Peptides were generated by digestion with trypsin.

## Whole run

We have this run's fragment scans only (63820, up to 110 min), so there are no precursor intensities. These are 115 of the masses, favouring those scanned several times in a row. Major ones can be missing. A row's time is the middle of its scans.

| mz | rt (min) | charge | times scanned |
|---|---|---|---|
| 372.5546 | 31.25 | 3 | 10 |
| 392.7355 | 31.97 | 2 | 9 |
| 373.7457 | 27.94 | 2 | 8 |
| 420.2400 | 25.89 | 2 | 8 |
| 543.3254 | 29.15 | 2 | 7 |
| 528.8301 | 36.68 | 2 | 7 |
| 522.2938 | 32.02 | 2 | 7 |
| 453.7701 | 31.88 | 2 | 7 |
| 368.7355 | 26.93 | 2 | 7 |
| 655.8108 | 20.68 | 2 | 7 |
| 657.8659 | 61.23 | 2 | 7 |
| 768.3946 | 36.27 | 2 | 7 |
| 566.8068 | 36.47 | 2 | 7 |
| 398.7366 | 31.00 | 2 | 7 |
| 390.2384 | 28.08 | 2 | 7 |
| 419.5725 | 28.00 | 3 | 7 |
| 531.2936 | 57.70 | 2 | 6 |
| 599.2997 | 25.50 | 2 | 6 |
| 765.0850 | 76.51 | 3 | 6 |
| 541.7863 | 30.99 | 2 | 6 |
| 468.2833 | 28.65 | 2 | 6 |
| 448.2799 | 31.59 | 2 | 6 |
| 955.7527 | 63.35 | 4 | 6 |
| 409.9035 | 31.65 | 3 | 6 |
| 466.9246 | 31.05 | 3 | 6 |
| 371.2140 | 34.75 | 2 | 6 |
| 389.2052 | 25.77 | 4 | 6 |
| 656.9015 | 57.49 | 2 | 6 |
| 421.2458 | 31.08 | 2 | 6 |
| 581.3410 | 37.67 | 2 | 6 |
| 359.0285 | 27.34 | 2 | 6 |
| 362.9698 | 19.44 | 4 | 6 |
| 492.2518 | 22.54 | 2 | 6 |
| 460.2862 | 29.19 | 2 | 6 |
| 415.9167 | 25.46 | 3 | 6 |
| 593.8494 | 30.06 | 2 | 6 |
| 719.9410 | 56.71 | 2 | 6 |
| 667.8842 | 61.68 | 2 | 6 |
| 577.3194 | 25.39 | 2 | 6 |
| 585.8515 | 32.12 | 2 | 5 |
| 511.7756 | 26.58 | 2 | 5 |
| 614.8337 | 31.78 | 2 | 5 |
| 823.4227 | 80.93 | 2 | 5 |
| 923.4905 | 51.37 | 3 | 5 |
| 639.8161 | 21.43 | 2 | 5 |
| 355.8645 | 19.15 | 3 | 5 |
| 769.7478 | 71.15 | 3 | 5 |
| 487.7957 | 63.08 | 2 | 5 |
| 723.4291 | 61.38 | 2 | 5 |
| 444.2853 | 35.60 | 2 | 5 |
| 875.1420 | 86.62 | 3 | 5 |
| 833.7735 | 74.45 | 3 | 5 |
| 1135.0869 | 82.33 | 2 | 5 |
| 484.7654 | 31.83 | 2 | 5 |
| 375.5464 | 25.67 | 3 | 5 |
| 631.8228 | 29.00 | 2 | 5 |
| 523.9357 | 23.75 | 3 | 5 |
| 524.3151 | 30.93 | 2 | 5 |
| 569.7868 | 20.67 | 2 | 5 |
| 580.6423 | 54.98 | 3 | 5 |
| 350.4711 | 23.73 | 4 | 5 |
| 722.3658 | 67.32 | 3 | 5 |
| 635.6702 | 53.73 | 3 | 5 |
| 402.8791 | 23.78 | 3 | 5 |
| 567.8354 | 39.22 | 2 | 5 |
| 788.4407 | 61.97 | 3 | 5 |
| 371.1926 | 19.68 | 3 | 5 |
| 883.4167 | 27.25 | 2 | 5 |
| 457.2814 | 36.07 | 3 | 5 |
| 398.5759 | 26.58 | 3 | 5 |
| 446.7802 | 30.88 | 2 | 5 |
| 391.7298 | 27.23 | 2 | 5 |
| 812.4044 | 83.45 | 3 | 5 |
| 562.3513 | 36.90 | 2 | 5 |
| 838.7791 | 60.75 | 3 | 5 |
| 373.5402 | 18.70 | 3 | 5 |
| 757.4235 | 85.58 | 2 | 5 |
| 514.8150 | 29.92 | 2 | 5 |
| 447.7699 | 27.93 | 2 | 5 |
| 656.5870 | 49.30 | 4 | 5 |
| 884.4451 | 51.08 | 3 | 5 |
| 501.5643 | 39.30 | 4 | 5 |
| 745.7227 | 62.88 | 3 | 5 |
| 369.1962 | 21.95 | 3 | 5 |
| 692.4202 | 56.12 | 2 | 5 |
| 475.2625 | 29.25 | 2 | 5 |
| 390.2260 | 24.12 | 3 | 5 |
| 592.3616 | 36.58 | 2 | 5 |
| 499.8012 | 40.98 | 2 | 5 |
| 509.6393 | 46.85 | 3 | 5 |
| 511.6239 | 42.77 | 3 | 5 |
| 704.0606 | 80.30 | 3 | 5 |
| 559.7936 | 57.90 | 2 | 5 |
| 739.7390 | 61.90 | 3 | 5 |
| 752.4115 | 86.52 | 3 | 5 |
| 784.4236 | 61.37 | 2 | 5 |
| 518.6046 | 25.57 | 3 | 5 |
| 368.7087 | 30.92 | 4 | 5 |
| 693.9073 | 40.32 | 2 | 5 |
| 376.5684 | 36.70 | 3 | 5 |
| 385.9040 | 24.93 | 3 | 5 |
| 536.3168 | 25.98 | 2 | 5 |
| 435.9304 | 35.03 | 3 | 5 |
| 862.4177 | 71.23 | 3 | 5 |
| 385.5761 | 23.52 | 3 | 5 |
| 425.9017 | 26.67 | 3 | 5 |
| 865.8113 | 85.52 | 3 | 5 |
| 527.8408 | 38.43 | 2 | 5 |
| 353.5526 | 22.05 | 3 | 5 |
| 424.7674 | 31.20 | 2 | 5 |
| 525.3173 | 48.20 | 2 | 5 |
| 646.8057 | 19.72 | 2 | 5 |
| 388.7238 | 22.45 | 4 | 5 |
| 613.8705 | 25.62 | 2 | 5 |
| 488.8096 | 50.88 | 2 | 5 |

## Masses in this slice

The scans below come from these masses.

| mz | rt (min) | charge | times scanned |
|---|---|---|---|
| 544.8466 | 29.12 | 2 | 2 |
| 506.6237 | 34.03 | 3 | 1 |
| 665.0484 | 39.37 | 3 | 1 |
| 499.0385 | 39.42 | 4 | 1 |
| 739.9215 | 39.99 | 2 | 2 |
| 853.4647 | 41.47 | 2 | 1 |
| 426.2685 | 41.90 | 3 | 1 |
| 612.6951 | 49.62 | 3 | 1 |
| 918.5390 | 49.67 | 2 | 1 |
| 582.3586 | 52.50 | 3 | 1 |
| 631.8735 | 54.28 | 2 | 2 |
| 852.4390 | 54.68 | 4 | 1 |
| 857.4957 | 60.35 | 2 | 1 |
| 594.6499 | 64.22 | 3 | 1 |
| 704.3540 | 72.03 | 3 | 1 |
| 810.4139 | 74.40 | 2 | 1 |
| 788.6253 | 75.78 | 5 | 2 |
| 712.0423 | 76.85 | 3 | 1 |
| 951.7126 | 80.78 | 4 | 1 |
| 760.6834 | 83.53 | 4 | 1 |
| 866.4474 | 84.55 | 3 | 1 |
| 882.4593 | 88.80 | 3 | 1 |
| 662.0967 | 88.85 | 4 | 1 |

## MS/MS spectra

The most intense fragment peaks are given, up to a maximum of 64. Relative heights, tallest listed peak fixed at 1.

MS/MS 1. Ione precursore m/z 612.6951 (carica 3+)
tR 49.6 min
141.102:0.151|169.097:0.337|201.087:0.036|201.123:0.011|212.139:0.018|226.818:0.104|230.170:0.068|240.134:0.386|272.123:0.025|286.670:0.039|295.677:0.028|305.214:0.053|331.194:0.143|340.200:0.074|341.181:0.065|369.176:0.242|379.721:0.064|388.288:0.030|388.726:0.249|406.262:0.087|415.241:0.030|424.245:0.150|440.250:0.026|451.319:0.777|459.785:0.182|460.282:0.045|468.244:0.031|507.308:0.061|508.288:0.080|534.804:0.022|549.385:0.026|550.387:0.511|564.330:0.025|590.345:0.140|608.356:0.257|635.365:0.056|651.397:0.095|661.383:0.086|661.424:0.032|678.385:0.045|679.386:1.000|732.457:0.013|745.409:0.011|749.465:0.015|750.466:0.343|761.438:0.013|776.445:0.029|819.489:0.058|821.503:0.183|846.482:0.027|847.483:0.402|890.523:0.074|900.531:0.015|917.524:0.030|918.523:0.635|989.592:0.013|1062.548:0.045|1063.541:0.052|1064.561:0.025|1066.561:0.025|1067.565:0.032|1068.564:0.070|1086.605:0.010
Fragment annotation: 451.319 y1 +K(tmtpro) | 550.387 y2 +V | 750.466 y4 +AE | 821.503 y5 +A | 459.785 y6(2+) +P | 989.592 y7 +A | 406.262 b1 +(tmtpro)-T | 507.308 b2 +T | 608.356 b3 +T | 679.386 b4 +A | 776.445 b5 +P | 847.483 b6 +A | 918.523 b7 +A | 1086.605 b9 +PA | 661.424 y3-18 | 732.457 y4-18 | 590.345 b3-18 | 661.383 b4-18 | 651.397 a4 | 819.489 a6 | 890.523 a7 | 141.102 int(AP-28) | 169.097 int(AP) | 201.087 int(AE) | 240.134 int(APA) | 272.123 int(AAE) | 341.181 int(TAPA) | 369.176 int(PAAE) | 468.244 int(PAAEV) | 305.214 intact tag
Proposed peptides:
  (tmtpro)-TTTAPAAPAAEVK(tmtpro) (secure)

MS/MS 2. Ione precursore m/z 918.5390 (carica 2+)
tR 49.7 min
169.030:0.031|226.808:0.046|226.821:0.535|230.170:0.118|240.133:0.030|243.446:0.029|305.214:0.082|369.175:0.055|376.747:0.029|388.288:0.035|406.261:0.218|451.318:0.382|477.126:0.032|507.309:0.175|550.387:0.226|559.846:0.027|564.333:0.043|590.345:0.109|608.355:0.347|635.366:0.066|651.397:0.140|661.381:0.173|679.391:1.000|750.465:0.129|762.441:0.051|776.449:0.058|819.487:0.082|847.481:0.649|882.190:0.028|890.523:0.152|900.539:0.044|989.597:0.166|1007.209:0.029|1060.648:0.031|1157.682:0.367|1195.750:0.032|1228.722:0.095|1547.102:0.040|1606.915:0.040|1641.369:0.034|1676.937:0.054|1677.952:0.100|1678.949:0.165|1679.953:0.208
The same neutral mass as scan 1, in a different charge state and at about the same time. The peaks in common include that scan's b3, b4, b5, b6, y1, y2, y4 and y7.
Fragment annotation: 451.318 y1 +K(tmtpro) | 550.387 y2 +V | 750.465 y4 +AE | 989.597 y7 +APA | 1157.682 y9 +PA | 1228.722 y10 +A | 406.261 b1 +(tmtpro)-T | 507.309 b2 +T | 608.355 b3 +T | 679.391 b4 +A | 776.449 b5 +P | 847.481 b6 +A | 900.539 y6-18 | 590.345 b3-18 | 661.381 b4-18 | 651.397 a4 | 819.487 a6 | 240.133 int(APA) | 369.175 int(PAAE) | 305.214 intact tag
Proposed peptides:
  (tmtpro)-TTTAPAAPAAEVK(tmtpro) (secure)

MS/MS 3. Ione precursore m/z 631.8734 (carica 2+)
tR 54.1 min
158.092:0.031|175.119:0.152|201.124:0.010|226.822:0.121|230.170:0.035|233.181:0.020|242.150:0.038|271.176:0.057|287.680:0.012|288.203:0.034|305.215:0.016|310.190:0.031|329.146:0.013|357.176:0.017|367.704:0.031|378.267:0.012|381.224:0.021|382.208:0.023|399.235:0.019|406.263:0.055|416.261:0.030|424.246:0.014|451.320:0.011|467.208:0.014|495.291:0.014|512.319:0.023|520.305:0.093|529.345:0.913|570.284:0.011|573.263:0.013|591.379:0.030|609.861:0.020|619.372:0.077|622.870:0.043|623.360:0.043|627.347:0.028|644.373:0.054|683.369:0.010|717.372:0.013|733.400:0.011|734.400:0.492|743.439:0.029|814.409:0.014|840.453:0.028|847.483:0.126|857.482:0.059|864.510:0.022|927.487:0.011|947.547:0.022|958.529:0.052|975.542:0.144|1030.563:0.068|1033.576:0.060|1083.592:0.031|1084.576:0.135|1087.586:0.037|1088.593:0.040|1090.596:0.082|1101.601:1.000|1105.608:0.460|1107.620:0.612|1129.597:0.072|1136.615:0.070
Fragment annotation: 175.119 y1 +R | 288.203 y2 +I | 416.261 y3 +Q | 529.345 y4 +L | 644.373 y5 +D | 743.439 y6 +V | 857.482 y7 +N | 406.263 b1 +(tmtpro)-T | 520.305 b2 +N | 619.372 b3 +V | 734.400 b4 +D | 847.483 b5 +L | 975.542 b6 +Q | 158.092 y1-17 | 271.176 y2-17 | 399.235 y3-17 | 512.319 y4-17 | 627.347 y5-17 | 840.453 y7-17 | 717.372 b4-17 | 378.267 a1 | 591.379 a3 | 947.547 a6 | 622.870 p-18(2+) | 623.360 p-17(2+) | 242.150 int(LQ) | 329.146 int(NVD) | 357.176 int(DLQ) | 305.215 intact tag
Proposed peptides:
  (tmtpro)-TNVDLQIR (secure)

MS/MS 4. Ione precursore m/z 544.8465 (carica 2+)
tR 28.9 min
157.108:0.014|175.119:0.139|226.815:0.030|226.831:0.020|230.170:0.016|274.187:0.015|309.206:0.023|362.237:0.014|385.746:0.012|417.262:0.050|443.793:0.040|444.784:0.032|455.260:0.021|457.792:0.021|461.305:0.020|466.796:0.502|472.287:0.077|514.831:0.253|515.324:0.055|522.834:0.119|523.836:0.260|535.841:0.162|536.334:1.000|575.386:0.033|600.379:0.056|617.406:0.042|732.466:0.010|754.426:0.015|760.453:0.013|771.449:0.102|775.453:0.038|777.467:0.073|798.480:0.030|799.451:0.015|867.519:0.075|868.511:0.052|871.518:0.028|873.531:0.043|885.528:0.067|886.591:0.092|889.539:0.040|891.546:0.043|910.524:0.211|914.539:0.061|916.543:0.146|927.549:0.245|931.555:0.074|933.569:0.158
Fragment annotation: 175.119 y1 +R | 274.187 y2 +V | 472.287 y4 +PT | 362.237 b1 +(tmtpro)-G | 461.305 b2 +V | 617.406 b3 +R | 457.792 b6(2+) +PTV | 157.108 y1-18 | 455.260 y4-17 | 600.379 b3-17 | 798.480 b5-17 | 535.841 p-18(2+) | 536.334 p-17(2+)
Proposed peptides:
  (tmtpro)-GVRPTVR (probable)

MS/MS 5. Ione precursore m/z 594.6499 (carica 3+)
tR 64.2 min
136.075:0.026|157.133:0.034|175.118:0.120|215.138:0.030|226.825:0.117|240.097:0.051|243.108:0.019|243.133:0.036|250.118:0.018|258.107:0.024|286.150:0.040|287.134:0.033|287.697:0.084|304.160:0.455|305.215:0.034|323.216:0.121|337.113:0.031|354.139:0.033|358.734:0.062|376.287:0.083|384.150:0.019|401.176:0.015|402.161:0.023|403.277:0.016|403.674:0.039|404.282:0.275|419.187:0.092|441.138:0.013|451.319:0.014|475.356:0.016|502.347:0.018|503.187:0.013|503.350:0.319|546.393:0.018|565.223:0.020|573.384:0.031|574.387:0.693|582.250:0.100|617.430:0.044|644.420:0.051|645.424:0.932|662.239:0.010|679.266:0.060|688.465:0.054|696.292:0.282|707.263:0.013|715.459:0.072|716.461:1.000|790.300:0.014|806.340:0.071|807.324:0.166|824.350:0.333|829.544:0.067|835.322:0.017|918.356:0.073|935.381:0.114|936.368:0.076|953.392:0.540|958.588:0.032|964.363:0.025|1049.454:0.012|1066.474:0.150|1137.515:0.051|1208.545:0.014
Fragment annotation: 175.118 y1 +R | 304.160 y2 +E | 419.187 y3 +D | 582.250 y4 +Y | 696.292 y5 +N | 824.350 y6 +Q | 953.392 y7 +E | 1066.474 y8 +I | 1137.515 y9 +A | 1208.545 y10 +A | 404.282 b1 +(tmtpro)-V | 503.350 b2 +V | 574.387 b3 +A | 645.424 b4 +A | 716.461 b5 +A | 829.544 b6 +I | 958.588 b7 +E | 286.150 y2-18 | 287.134 y2-17 | 401.176 y3-18 | 402.161 y3-17 | 565.223 y4-17 | 679.266 y5-17 | 806.340 y6-18 | 807.324 y6-17 | 403.674 y6-18(2+) | 935.381 y7-18 | 936.368 y7-17 | 1049.454 y8-17 | 376.287 a1 | 475.356 a2 | 546.393 a3 | 617.430 a4 | 688.465 a5 | 215.138 int(IE-28) | 240.097 int(EQ-18) | 243.108 int(QN) | 243.133 int(IE) | 258.107 int(EQ) | 136.075 imm Y | 305.215 intact tag
Proposed peptides:
  (tmtpro)-VVAAAIEQNYDER (secure)

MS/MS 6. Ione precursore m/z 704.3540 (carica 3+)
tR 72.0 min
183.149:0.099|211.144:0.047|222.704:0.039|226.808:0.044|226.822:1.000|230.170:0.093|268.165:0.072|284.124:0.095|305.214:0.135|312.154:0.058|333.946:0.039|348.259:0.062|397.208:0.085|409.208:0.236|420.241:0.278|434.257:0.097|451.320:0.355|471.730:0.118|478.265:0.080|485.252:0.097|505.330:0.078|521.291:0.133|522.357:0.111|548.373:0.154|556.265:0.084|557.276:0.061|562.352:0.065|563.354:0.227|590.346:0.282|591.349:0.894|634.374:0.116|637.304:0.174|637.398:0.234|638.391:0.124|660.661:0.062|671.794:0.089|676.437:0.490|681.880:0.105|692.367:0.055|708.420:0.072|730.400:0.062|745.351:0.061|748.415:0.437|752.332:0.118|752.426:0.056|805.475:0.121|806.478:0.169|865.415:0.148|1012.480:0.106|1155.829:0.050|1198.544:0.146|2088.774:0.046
Fragment annotation: nothing assigned
Proposed peptides: no reliable match

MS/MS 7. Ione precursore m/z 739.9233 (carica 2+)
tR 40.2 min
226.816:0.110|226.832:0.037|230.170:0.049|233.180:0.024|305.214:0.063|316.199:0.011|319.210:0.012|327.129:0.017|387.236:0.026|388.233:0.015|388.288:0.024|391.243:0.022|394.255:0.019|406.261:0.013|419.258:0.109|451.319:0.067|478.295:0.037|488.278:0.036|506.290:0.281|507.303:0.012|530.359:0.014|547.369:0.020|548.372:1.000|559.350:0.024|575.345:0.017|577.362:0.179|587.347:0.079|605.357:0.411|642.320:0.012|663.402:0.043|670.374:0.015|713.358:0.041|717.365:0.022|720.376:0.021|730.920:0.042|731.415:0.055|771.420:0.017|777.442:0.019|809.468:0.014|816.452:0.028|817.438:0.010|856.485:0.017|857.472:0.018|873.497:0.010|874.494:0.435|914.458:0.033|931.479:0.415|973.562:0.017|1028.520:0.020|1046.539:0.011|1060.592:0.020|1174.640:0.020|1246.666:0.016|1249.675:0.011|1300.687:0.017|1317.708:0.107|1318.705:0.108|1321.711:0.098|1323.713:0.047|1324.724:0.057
Fragment annotation: 451.319 y1 +K(tmtpro) | 548.372 y2 +P | 663.402 y3 +D | 777.442 y4 +N | 874.494 y5 +P | 973.562 y6 +V | 1060.592 y7 +S | 419.258 b1 +(tmtpro)-N | 506.290 b2 +S | 605.357 b3 +V | 816.452 b5 +PN | 931.479 b6 +D | 530.359 y2-18 | 856.485 y5-18 | 857.472 y5-17 | 488.278 b2-18 | 587.347 b3-18 | 914.458 b6-17 | 478.295 a2 | 577.362 a3 | 730.920 p-18(2+) | 731.415 p-17(2+) | 327.129 int(PND) | 305.214 intact tag
Proposed peptides:
  (tmtpro)-NSVPNDPK(tmtpro) (secure)
Probable second peptide in the scan: (tmtpro)-TTYTQEK(tmtpro), charge 2, m/z 739.92; its peaks: 670.374 b3 | 771.420 b4 | 809.468 y4 | 1028.520 b6

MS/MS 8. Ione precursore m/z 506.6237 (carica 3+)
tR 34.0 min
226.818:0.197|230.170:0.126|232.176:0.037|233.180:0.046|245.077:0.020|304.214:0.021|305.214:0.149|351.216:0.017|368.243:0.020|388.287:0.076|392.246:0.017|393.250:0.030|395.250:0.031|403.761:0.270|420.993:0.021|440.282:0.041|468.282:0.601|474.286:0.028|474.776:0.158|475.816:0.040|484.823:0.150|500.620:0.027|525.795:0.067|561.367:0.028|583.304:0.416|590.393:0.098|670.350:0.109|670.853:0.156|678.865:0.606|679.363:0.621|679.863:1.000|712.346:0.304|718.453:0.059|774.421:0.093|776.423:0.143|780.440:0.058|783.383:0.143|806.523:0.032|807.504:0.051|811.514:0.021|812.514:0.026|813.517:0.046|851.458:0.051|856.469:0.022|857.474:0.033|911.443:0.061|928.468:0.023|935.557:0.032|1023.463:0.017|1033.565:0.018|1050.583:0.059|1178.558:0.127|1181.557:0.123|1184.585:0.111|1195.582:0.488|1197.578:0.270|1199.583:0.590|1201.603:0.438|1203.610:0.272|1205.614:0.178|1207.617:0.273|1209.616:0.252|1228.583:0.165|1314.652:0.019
Fragment annotation: 304.214 y2(2+) +K(tmtpro)R | 368.243 y3(2+) +Q | 806.523 y4 +A | 403.761 y4(2+) | 935.557 y5 +E | 1050.583 y6 +D | 525.795 y6(2+) | 468.282 b1 +(tmtpro)-Y | 583.304 b2 +D | 712.346 b3 +E | 783.383 b4 +A | 911.443 b5 +Q | 590.393 y2-17 | 718.453 y3-17 | 395.250 y4-17(2+) | 1033.565 y6-17 | 440.282 a1 | 500.620 p-18(3+) | 305.214 intact tag
Proposed peptides:
  (tmtpro)-YDEAQK(tmtpro)R (secure)

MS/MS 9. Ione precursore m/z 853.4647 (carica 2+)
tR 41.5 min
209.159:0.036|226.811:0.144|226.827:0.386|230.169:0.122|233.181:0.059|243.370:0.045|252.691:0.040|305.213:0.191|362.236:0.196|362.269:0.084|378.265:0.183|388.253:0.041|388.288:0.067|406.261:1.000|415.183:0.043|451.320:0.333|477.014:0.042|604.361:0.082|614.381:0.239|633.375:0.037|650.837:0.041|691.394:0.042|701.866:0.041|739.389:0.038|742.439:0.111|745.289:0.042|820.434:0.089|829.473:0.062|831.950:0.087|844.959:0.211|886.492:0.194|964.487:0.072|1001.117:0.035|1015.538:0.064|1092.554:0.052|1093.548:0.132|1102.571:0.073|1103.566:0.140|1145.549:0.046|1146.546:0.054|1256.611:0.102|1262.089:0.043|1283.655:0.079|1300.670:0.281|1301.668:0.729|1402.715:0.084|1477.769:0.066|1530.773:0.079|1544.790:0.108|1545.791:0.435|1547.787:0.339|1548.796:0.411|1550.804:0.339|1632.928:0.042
Fragment annotation: 451.320 y1 +K(tmtpro) | 614.381 y2 +Y | 742.439 y3 +Q | 829.473 y4 +S | 886.492 y5 +G | 1015.538 y6 +E | 1102.571 y7 +S | 1300.670 y9 +PT | 650.837 y9(2+) | 406.261 b1 +(tmtpro)-T | 604.361 b3 +PT | 691.394 b4 +S | 820.434 b5 +E | 964.487 b7 +GS | 1092.554 b8 +Q | 378.265 a1 | 844.959 p-17(2+) | 415.183 int(PTSE) | 305.213 intact tag
Proposed peptides:
  (tmtpro)-TPTSEGSQYK(tmtpro) (secure)

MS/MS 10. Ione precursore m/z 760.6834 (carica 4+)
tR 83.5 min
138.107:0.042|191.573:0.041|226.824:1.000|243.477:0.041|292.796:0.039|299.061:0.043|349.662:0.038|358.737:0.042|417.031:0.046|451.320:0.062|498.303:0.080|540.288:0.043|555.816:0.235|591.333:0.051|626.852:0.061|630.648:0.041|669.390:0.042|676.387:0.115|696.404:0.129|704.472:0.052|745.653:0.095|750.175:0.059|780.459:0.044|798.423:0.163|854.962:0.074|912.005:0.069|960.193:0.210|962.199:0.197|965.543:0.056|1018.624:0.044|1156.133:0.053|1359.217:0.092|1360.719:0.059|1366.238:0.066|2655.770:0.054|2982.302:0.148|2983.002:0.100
Fragment annotation: 704.472 y3 +PK(tmtpro)R | 1018.624 y6 +VSQ | 780.459 y11(2+) | 965.543 y15(2+) | 498.303 b3(2+) +(tmtpro)-K(tmtpro)EE | 555.816 b4(2+) +D | 591.333 b5(2+) +A | 626.852 b6(2+) +A | 676.387 b7(2+) +V | 798.423 b9(2+) +ED | 854.962 b10(2+) +L
Proposed peptides:
  (tmtpro)-K(tmtpro)EEDAAVEDLLAEVSQPK(tmtpro)R (secure)

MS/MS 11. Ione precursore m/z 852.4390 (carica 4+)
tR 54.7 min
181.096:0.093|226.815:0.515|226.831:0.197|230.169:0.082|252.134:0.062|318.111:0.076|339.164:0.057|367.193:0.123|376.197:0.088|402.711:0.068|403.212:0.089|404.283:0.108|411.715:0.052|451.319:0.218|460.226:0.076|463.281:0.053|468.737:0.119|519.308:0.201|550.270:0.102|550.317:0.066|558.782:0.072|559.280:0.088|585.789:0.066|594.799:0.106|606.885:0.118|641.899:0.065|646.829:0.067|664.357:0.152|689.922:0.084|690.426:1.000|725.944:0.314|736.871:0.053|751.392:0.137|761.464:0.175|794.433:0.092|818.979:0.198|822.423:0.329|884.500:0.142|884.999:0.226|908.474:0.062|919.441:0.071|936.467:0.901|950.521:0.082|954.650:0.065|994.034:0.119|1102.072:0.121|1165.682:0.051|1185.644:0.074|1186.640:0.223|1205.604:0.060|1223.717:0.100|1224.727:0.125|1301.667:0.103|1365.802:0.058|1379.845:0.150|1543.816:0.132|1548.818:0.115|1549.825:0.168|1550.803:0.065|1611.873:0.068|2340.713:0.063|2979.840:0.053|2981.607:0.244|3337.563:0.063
Fragment annotation: 451.319 y1 +K(tmtpro) | 954.650 y3 +AK(tmtpro) | 641.899 y6(2+) +AQE | 1379.845 y7 +P | 690.426 y7(2+) | 725.944 y8(2+) +A | 761.464 y9(2+) +A | 818.979 y10(2+) +D | 884.500 y11(2+) +M | 736.871 y23(4+) | 463.281 b2 +(tmtpro)-AS | 550.317 b3 +S | 664.357 b4 +N | 751.392 b5 +S | 822.423 b6 +A | 936.467 b7 +N | 1205.604 b10 +PTA | 919.441 b7-17 | 794.433 a6 | 908.474 a7 | 318.111 int(MDA) | 884.999 y11(2+) iso1
Proposed peptides:
  (tmtpro)-ASSNSANPTASESMMDAAPAQEAK(tmtpro)K(tmtpro) (secure)

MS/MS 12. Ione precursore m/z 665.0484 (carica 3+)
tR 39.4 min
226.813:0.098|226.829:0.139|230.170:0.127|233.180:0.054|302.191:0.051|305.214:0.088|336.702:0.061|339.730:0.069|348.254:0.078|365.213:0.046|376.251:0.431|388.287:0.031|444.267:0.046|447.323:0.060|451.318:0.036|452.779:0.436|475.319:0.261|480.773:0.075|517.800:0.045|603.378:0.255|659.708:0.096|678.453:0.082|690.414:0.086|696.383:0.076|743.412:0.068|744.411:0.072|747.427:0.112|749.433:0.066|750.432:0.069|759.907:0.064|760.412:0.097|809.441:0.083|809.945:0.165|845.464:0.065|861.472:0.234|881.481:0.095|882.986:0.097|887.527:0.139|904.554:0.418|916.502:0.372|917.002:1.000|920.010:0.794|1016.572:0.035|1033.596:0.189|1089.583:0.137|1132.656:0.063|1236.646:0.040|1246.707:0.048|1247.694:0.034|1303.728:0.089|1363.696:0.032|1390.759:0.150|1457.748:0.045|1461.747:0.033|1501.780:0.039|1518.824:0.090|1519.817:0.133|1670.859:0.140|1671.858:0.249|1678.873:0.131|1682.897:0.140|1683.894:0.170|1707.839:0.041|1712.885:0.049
Fragment annotation: 678.453 y3 +K(tmtpro)AR | 339.730 y3(2+) | 904.554 y5 +PE | 452.779 y5(2+) | 1033.596 y6 +E | 1132.656 y7 +V | 1246.707 y8 +N | 1303.728 y9 +G | 1390.759 y10 +S | 1518.824 y11 +Q | 759.907 y11(2+) | 809.441 y12(2+) +V | 376.251 b1 +(tmtpro)-A | 475.319 b2 +V | 603.378 b3 +Q | 690.414 b4 +S | 747.427 b5 +G | 861.472 b6 +N | 1089.583 b8 +VE | 887.527 y5-17 | 444.267 y5-17(2+) | 1016.572 y6-17 | 1501.780 y11-17 | 348.254 a1 | 447.323 a2 | 305.214 intact tag | 760.412 y11(2+) iso1 | 1519.817 y11 iso1
Proposed peptides:
  (tmtpro)-AVQSGNVEPEK(tmtpro)AR (secure)

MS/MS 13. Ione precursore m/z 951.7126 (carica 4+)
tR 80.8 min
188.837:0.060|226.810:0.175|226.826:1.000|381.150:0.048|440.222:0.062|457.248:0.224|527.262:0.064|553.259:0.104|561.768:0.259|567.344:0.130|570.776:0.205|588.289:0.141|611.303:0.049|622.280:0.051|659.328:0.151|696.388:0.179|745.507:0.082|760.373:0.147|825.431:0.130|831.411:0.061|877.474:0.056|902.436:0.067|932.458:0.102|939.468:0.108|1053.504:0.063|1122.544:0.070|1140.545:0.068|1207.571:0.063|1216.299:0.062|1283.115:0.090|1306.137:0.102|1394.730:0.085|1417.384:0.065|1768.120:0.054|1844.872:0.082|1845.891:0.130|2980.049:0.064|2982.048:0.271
Fragment annotation: 457.248 y4 | 588.289 y5 +M | 659.328 y6 +A | 760.373 y7 +T | 831.411 y8 +A | 932.458 y9 +T | 1844.872 y17 | 1283.115 y24(2+) | 567.344 b2 +(tmtpro)-YV | 696.388 b3 +E | 825.431 b4 +E | 939.468 b5 +N | 1053.504 b6 +N | 1140.545 b7 +S | 1207.571 b19(2+) | 440.222 y4-17 | 1122.544 b7-18 | 1845.891 y17 iso1
Proposed peptides:
  (tmtpro)-YVEENNSVVGAPQMHPEDLPVFDTATAMPGQR (probable)

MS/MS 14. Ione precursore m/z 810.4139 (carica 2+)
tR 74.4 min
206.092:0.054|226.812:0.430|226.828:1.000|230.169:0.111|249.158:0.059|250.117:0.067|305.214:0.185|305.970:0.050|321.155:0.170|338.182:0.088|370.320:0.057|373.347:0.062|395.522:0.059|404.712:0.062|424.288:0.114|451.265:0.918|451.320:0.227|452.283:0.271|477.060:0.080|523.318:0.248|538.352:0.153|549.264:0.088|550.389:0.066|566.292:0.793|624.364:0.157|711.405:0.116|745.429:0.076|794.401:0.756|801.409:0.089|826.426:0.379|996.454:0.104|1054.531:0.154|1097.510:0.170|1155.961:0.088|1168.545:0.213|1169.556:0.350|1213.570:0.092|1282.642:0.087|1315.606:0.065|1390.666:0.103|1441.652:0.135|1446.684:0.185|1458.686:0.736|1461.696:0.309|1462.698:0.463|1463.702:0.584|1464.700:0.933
Fragment annotation: 338.182 y2 +YR | 451.265 y3 +L | 566.292 y4 +D | 794.401 y6 +LN(deam) | 996.454 y8 +SD | 1097.510 y9 +T | 549.264 y9(2+) | 1168.545 y10 +A | 452.283 b1 +(tmtpro)-F | 523.318 b2 +A | 624.364 b3 +T | 711.405 b4 +S | 826.426 b5 +D | 1054.531 b7 +LN(deam) | 1169.556 b8 +D | 1282.642 b9 +L | 321.155 y2-17 | 424.288 a1 | 801.409 p-18(2+) | 305.214 intact tag
Proposed peptides:
  (tmtpro)-FATSDLN(deam)DLYR (secure)

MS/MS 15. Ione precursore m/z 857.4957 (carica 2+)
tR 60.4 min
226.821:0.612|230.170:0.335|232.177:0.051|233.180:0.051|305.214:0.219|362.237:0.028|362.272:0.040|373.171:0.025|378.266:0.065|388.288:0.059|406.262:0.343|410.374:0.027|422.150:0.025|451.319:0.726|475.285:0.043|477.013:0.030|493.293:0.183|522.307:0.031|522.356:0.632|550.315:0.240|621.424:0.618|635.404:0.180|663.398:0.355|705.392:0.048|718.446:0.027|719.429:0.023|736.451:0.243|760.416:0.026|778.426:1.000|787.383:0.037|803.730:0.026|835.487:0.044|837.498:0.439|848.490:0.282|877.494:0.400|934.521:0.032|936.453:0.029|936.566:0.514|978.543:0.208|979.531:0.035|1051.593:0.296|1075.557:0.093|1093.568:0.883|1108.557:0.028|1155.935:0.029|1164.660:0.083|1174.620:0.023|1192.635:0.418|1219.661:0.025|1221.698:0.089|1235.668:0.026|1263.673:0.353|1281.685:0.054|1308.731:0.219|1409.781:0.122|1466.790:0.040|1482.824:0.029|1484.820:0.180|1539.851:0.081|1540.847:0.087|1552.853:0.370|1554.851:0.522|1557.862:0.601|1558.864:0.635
Fragment annotation: 451.319 y1 +K(tmtpro) | 522.356 y2 +A | 621.424 y3 +V | 736.451 y4 +D | 837.498 y5 +T | 936.566 y6 +V | 1051.593 y7 +D | 1221.698 y9 +GI | 1308.731 y10 +S | 406.262 b1 +(tmtpro)-T | 493.293 b2 +S | 550.315 b3 +G | 663.398 b4 +I | 778.426 b5 +D | 877.494 b6 +V | 978.543 b7 +T | 1093.568 b8 +D | 1192.635 b9 +V | 1263.673 b10 +A | 718.446 y4-18 | 719.429 y4-17 | 475.285 b2-18 | 760.416 b5-18 | 1075.557 b8-18 | 1174.620 b9-18 | 378.266 a1 | 635.404 a4 | 848.490 p-18(2+) | 373.171 int(SGID) | 305.214 intact tag
Proposed peptides:
  (tmtpro)-TSGIDVTDVAK(tmtpro) (secure)

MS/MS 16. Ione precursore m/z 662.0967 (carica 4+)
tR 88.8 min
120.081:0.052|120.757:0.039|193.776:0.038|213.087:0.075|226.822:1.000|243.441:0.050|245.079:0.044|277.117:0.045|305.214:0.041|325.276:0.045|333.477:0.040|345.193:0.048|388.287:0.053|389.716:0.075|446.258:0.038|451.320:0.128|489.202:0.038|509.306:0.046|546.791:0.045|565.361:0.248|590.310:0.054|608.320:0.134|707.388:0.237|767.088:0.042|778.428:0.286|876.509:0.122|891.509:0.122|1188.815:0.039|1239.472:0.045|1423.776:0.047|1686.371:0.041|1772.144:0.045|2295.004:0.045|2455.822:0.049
Fragment annotation: 451.320 y1 +K(tmtpro) | 565.361 y2 +N | 876.509 y5 +PDV | 608.320 b3 +(tmtpro)-ESS | 707.388 b4 +V | 778.428 b5 +A | 891.509 b6 +L | 590.310 b3-18 | 489.202 int(LMED) | 120.081 imm F | 305.214 intact tag
Proposed peptides:
  (tmtpro)-ESSVALMEDLFENPDVNK(tmtpro) (probable)

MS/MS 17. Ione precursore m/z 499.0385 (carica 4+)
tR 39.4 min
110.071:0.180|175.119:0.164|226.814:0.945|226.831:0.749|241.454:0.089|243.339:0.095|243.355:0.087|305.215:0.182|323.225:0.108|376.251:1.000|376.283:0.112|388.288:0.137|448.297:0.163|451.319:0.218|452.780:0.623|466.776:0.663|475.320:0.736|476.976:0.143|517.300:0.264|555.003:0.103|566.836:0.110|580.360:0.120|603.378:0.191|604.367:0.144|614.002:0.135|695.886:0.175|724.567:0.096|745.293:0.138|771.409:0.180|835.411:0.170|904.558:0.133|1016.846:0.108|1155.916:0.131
The same neutral mass as scan 12, in a different charge state and at about the same time. The peaks in common include scan 12's b1, b2, b3, y5 and y5(2+).
Fragment annotation: 175.119 y1 +R | 904.558 y5 | 452.780 y5(2+) | 517.300 y6(2+) +E | 566.836 y7(2+) +V | 695.886 y10(2+) +SGN | 376.251 b1 +(tmtpro)-A | 475.320 b2 +V | 603.378 b3 +Q | 305.215 intact tag
Proposed peptides:
  (tmtpro)-AVQSGNVEPEK(tmtpro)AR (secure)

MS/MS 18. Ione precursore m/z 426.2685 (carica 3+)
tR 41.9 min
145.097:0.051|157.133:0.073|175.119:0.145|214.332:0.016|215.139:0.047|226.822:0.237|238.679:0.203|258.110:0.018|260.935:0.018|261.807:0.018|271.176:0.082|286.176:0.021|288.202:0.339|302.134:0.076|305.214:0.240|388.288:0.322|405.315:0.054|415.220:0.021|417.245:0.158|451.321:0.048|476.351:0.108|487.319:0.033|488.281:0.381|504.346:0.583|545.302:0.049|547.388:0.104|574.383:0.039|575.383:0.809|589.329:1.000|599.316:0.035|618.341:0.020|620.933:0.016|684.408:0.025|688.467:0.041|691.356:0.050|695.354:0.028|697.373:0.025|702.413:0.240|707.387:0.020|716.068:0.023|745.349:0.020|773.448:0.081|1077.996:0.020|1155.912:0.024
Fragment annotation: 175.119 y1 +R | 288.202 y2 +I | 417.245 y3 +E | 488.281 y4 +A | 589.329 y5 +T | 702.413 y6 +I | 773.448 y7 +A | 504.346 b2 +K(tmtpro)A | 575.383 b3 +A | 688.467 b4 +I | 271.176 y2-17 | 684.408 y6-18 | 487.319 b2-17 | 405.315 a1 | 476.351 a2 | 547.388 a3 | 215.139 int(IT) | 286.176 int(AIT) | 302.134 int(TAE) | 415.220 int(ITAE) | 305.214 intact tag
Proposed peptides:
  K(tmtpro)AAITAEIR (probable)

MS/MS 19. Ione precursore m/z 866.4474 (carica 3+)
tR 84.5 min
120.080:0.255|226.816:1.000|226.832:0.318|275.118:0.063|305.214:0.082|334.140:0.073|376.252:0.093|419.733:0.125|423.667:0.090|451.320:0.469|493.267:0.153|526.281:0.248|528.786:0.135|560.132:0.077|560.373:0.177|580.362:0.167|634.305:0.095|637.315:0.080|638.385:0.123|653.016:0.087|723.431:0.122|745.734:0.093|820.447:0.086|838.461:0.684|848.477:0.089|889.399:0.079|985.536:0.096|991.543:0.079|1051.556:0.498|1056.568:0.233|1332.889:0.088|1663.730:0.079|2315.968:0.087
Fragment annotation: 451.320 y1 +K(tmtpro) | 580.362 y2 +E | 1051.556 y7 | 526.281 y7(2+) | 376.252 b1 +(tmtpro)-A | 560.373 b3 +IA | 723.431 b4 +Y | 838.461 b5 +D | 985.536 b6 +F | 1056.568 b7 +A | 820.447 b5-18 | 334.140 int(DFA) | 120.080 imm F | 305.214 intact tag
Proposed peptides:
  (tmtpro)-AIAYDFAFDEVPGTTDEK(tmtpro) (secure)

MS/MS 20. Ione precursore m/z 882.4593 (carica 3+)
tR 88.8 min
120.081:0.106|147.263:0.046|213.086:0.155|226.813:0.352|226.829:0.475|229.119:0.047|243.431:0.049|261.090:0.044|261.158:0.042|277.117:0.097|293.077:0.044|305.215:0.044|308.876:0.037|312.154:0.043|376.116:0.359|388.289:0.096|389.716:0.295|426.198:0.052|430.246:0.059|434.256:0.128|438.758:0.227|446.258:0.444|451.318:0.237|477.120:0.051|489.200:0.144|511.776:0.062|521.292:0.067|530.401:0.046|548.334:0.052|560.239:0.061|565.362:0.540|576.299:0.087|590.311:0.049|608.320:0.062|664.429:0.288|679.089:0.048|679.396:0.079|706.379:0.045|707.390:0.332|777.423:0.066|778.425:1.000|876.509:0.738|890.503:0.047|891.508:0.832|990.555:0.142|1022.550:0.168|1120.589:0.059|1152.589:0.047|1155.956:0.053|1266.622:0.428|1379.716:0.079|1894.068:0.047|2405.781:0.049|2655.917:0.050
The same neutral mass as scan 16, in a different charge state and at about the same time. Recurring here: scan 16's b3, b4, b5, b6, y1, y2 and y5.
Fragment annotation: 451.318 y1 +K(tmtpro) | 565.362 y2 +N | 664.429 y3 +V | 876.509 y5 +PD | 438.758 y5(2+) | 990.555 y6 +N | 434.256 b1 +(tmtpro)-E | 521.292 b2 +S | 608.320 b3 +S | 707.390 b4 +V | 778.425 b5 +A | 891.508 b6 +L | 1022.550 b7 +M | 1266.622 b9 +ED | 548.334 y2-17 | 430.246 y5-17(2+) | 590.311 b3-18 | 679.396 a4 | 213.086 int(PD) | 229.119 int(DL) | 261.090 int(ME) | 261.158 int(LF) | 277.117 int(FE) | 312.154 int(PDV) | 376.116 int(MED) | 426.198 int(NPDV) | 489.200 int(LMED) | 120.081 imm F | 305.215 intact tag
Proposed peptides:
  (tmtpro)-ESSVALMEDLFENPDVNK(tmtpro) (secure)

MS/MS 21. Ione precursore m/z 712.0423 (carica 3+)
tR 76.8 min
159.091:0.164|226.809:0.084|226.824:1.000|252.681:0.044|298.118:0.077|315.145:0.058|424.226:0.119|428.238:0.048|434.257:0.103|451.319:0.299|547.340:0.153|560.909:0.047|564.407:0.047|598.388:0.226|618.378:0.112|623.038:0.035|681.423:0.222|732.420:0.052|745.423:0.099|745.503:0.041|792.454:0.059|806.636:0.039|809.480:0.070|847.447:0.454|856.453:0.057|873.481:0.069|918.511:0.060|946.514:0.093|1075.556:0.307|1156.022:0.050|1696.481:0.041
Fragment annotation: 451.319 y1 +K(tmtpro) | 598.388 y2 +F | 745.423 y3 +M(ox) | 873.481 y4 +Q | 434.257 b1 +(tmtpro)-E | 547.340 b2 +L | 618.378 b3 +A | 732.420 b4 +N | 847.447 b5 +D | 946.514 b6 +V | 1075.556 b7 +E | 681.423 y3-64 | 809.480 y4-64 | 856.453 y4-17 | 315.145 int(WQ) | 159.091 imm W
Proposed peptides:
  (tmtpro)-ELANDVEWQM(ox)FK(tmtpro) (secure)

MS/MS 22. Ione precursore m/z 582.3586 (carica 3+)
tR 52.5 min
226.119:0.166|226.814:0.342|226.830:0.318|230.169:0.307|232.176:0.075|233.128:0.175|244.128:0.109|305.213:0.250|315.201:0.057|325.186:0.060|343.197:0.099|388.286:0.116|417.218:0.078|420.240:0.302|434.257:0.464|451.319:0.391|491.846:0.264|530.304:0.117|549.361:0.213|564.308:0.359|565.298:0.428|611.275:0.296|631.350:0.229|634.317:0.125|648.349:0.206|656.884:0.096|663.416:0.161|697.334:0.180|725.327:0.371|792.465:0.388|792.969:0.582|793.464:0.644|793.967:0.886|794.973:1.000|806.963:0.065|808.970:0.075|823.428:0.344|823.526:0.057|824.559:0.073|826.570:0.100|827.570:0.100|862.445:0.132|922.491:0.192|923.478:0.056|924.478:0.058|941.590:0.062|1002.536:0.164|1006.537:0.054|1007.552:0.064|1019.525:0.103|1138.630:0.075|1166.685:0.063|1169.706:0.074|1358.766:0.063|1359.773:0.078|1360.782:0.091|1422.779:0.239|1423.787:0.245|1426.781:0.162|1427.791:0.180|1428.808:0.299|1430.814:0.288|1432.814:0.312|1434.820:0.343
Fragment annotation: 451.319 y1 +K(tmtpro) | 491.846 y3(2+) +VK(tmtpro) | 549.361 y4(2+) +D | 663.416 y6(2+) +LD | 420.240 b1 +(tmtpro)-D | 648.349 b3 +LD | 862.445 b5 +DV | 305.213 intact tag
Proposed peptides:
  (tmtpro)-DLDDVK(tmtpro)K(tmtpro) (probable)

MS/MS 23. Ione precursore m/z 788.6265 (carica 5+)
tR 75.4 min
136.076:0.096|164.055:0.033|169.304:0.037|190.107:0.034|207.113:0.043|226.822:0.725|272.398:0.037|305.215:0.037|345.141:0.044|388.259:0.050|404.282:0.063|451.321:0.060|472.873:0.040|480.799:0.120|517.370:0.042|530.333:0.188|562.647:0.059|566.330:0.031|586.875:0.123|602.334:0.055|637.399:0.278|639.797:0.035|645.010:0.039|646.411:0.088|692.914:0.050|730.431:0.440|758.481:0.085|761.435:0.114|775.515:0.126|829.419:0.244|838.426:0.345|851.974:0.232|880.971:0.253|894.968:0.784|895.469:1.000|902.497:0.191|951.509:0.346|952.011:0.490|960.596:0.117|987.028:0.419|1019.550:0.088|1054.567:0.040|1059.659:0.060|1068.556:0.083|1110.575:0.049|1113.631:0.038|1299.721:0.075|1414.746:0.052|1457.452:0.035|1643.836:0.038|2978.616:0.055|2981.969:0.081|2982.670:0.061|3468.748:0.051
Fragment annotation: 226.822 y3(3+) +AK(tmtpro)R | 775.515 y4 +P | 388.259 y4(2+) | 960.596 y6 +GQ | 480.799 y6(2+) | 1059.659 y7 +V | 530.333 y7(2+) | 586.875 y8(2+) +L | 637.399 y9(2+) +T | 730.431 y11(2+) +GE | 851.974 y13(2+) +QD | 902.497 y14(2+) +T | 1019.550 y16(2+) +AY | 404.282 b1 +(tmtpro)-V | 517.370 b2 +L | 646.411 b3 +E | 761.435 b4 +N(deam) | 838.426 b13(2+) | 894.968 b14(2+) +I | 951.509 b15(2+) +I | 987.028 b16(2+) +A | 1068.556 b17(2+) +Y | 758.481 y4-17 | 692.914 y10-18(2+) | 829.419 b13-18(2+) | 1110.575 b18-17(2+) | 345.141 int(TQD) | 136.076 imm Y | 305.215 intact tag | 895.469 b14(2+) iso1 | 952.011 b15(2+) iso1
Proposed peptides:
  (tmtpro)-VLEN(deam)AEGDRTTPSIIAYTQDGETLVGQPAK(tmtpro)R (secure)

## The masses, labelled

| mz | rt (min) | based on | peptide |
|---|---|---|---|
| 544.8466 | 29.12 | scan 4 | (tmtpro)-GVRPTVR |
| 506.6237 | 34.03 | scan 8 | (tmtpro)-YDEAQK(tmtpro)R |
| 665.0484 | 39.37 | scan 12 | (tmtpro)-AVQSGNVEPEK(tmtpro)AR |
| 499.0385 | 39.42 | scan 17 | (tmtpro)-AVQSGNVEPEK(tmtpro)AR |
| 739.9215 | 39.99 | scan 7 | (tmtpro)-NSVPNDPK(tmtpro) |
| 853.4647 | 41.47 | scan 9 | (tmtpro)-TPTSEGSQYK(tmtpro) |
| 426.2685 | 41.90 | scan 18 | K(tmtpro)AAITAEIR |
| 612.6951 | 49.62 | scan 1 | (tmtpro)-TTTAPAAPAAEVK(tmtpro) |
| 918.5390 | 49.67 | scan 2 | (tmtpro)-TTTAPAAPAAEVK(tmtpro) |
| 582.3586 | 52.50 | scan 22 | (tmtpro)-DLDDVK(tmtpro)K(tmtpro) |
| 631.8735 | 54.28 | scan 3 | (tmtpro)-TNVDLQIR |
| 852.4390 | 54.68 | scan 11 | (tmtpro)-ASSNSANPTASESMMDAAPAQEAK(tmtpro)K(tmtpro) |
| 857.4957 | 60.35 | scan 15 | (tmtpro)-TSGIDVTDVAK(tmtpro) |
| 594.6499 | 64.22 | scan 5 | (tmtpro)-VVAAAIEQNYDER |
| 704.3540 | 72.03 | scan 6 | unknown |
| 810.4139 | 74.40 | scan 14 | (tmtpro)-FATSDLN(deam)DLYR |
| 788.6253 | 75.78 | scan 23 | (tmtpro)-VLEN(deam)AEGDRTTPSIIAYTQDGETLVGQPAK(tmtpro)R |
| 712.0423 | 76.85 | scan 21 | (tmtpro)-ELANDVEWQM(ox)FK(tmtpro) |
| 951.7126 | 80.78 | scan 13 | (tmtpro)-YVEENNSVVGAPQMHPEDLPVFDTATAMPGQR |
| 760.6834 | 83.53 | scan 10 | (tmtpro)-K(tmtpro)EEDAAVEDLLAEVSQPK(tmtpro)R |
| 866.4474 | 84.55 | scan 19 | (tmtpro)-AIAYDFAFDEVPGTTDEK(tmtpro) |
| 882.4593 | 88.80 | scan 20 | (tmtpro)-ESSVALMEDLFENPDVNK(tmtpro) |
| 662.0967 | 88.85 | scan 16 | (tmtpro)-ESSVALMEDLFENPDVNK(tmtpro) |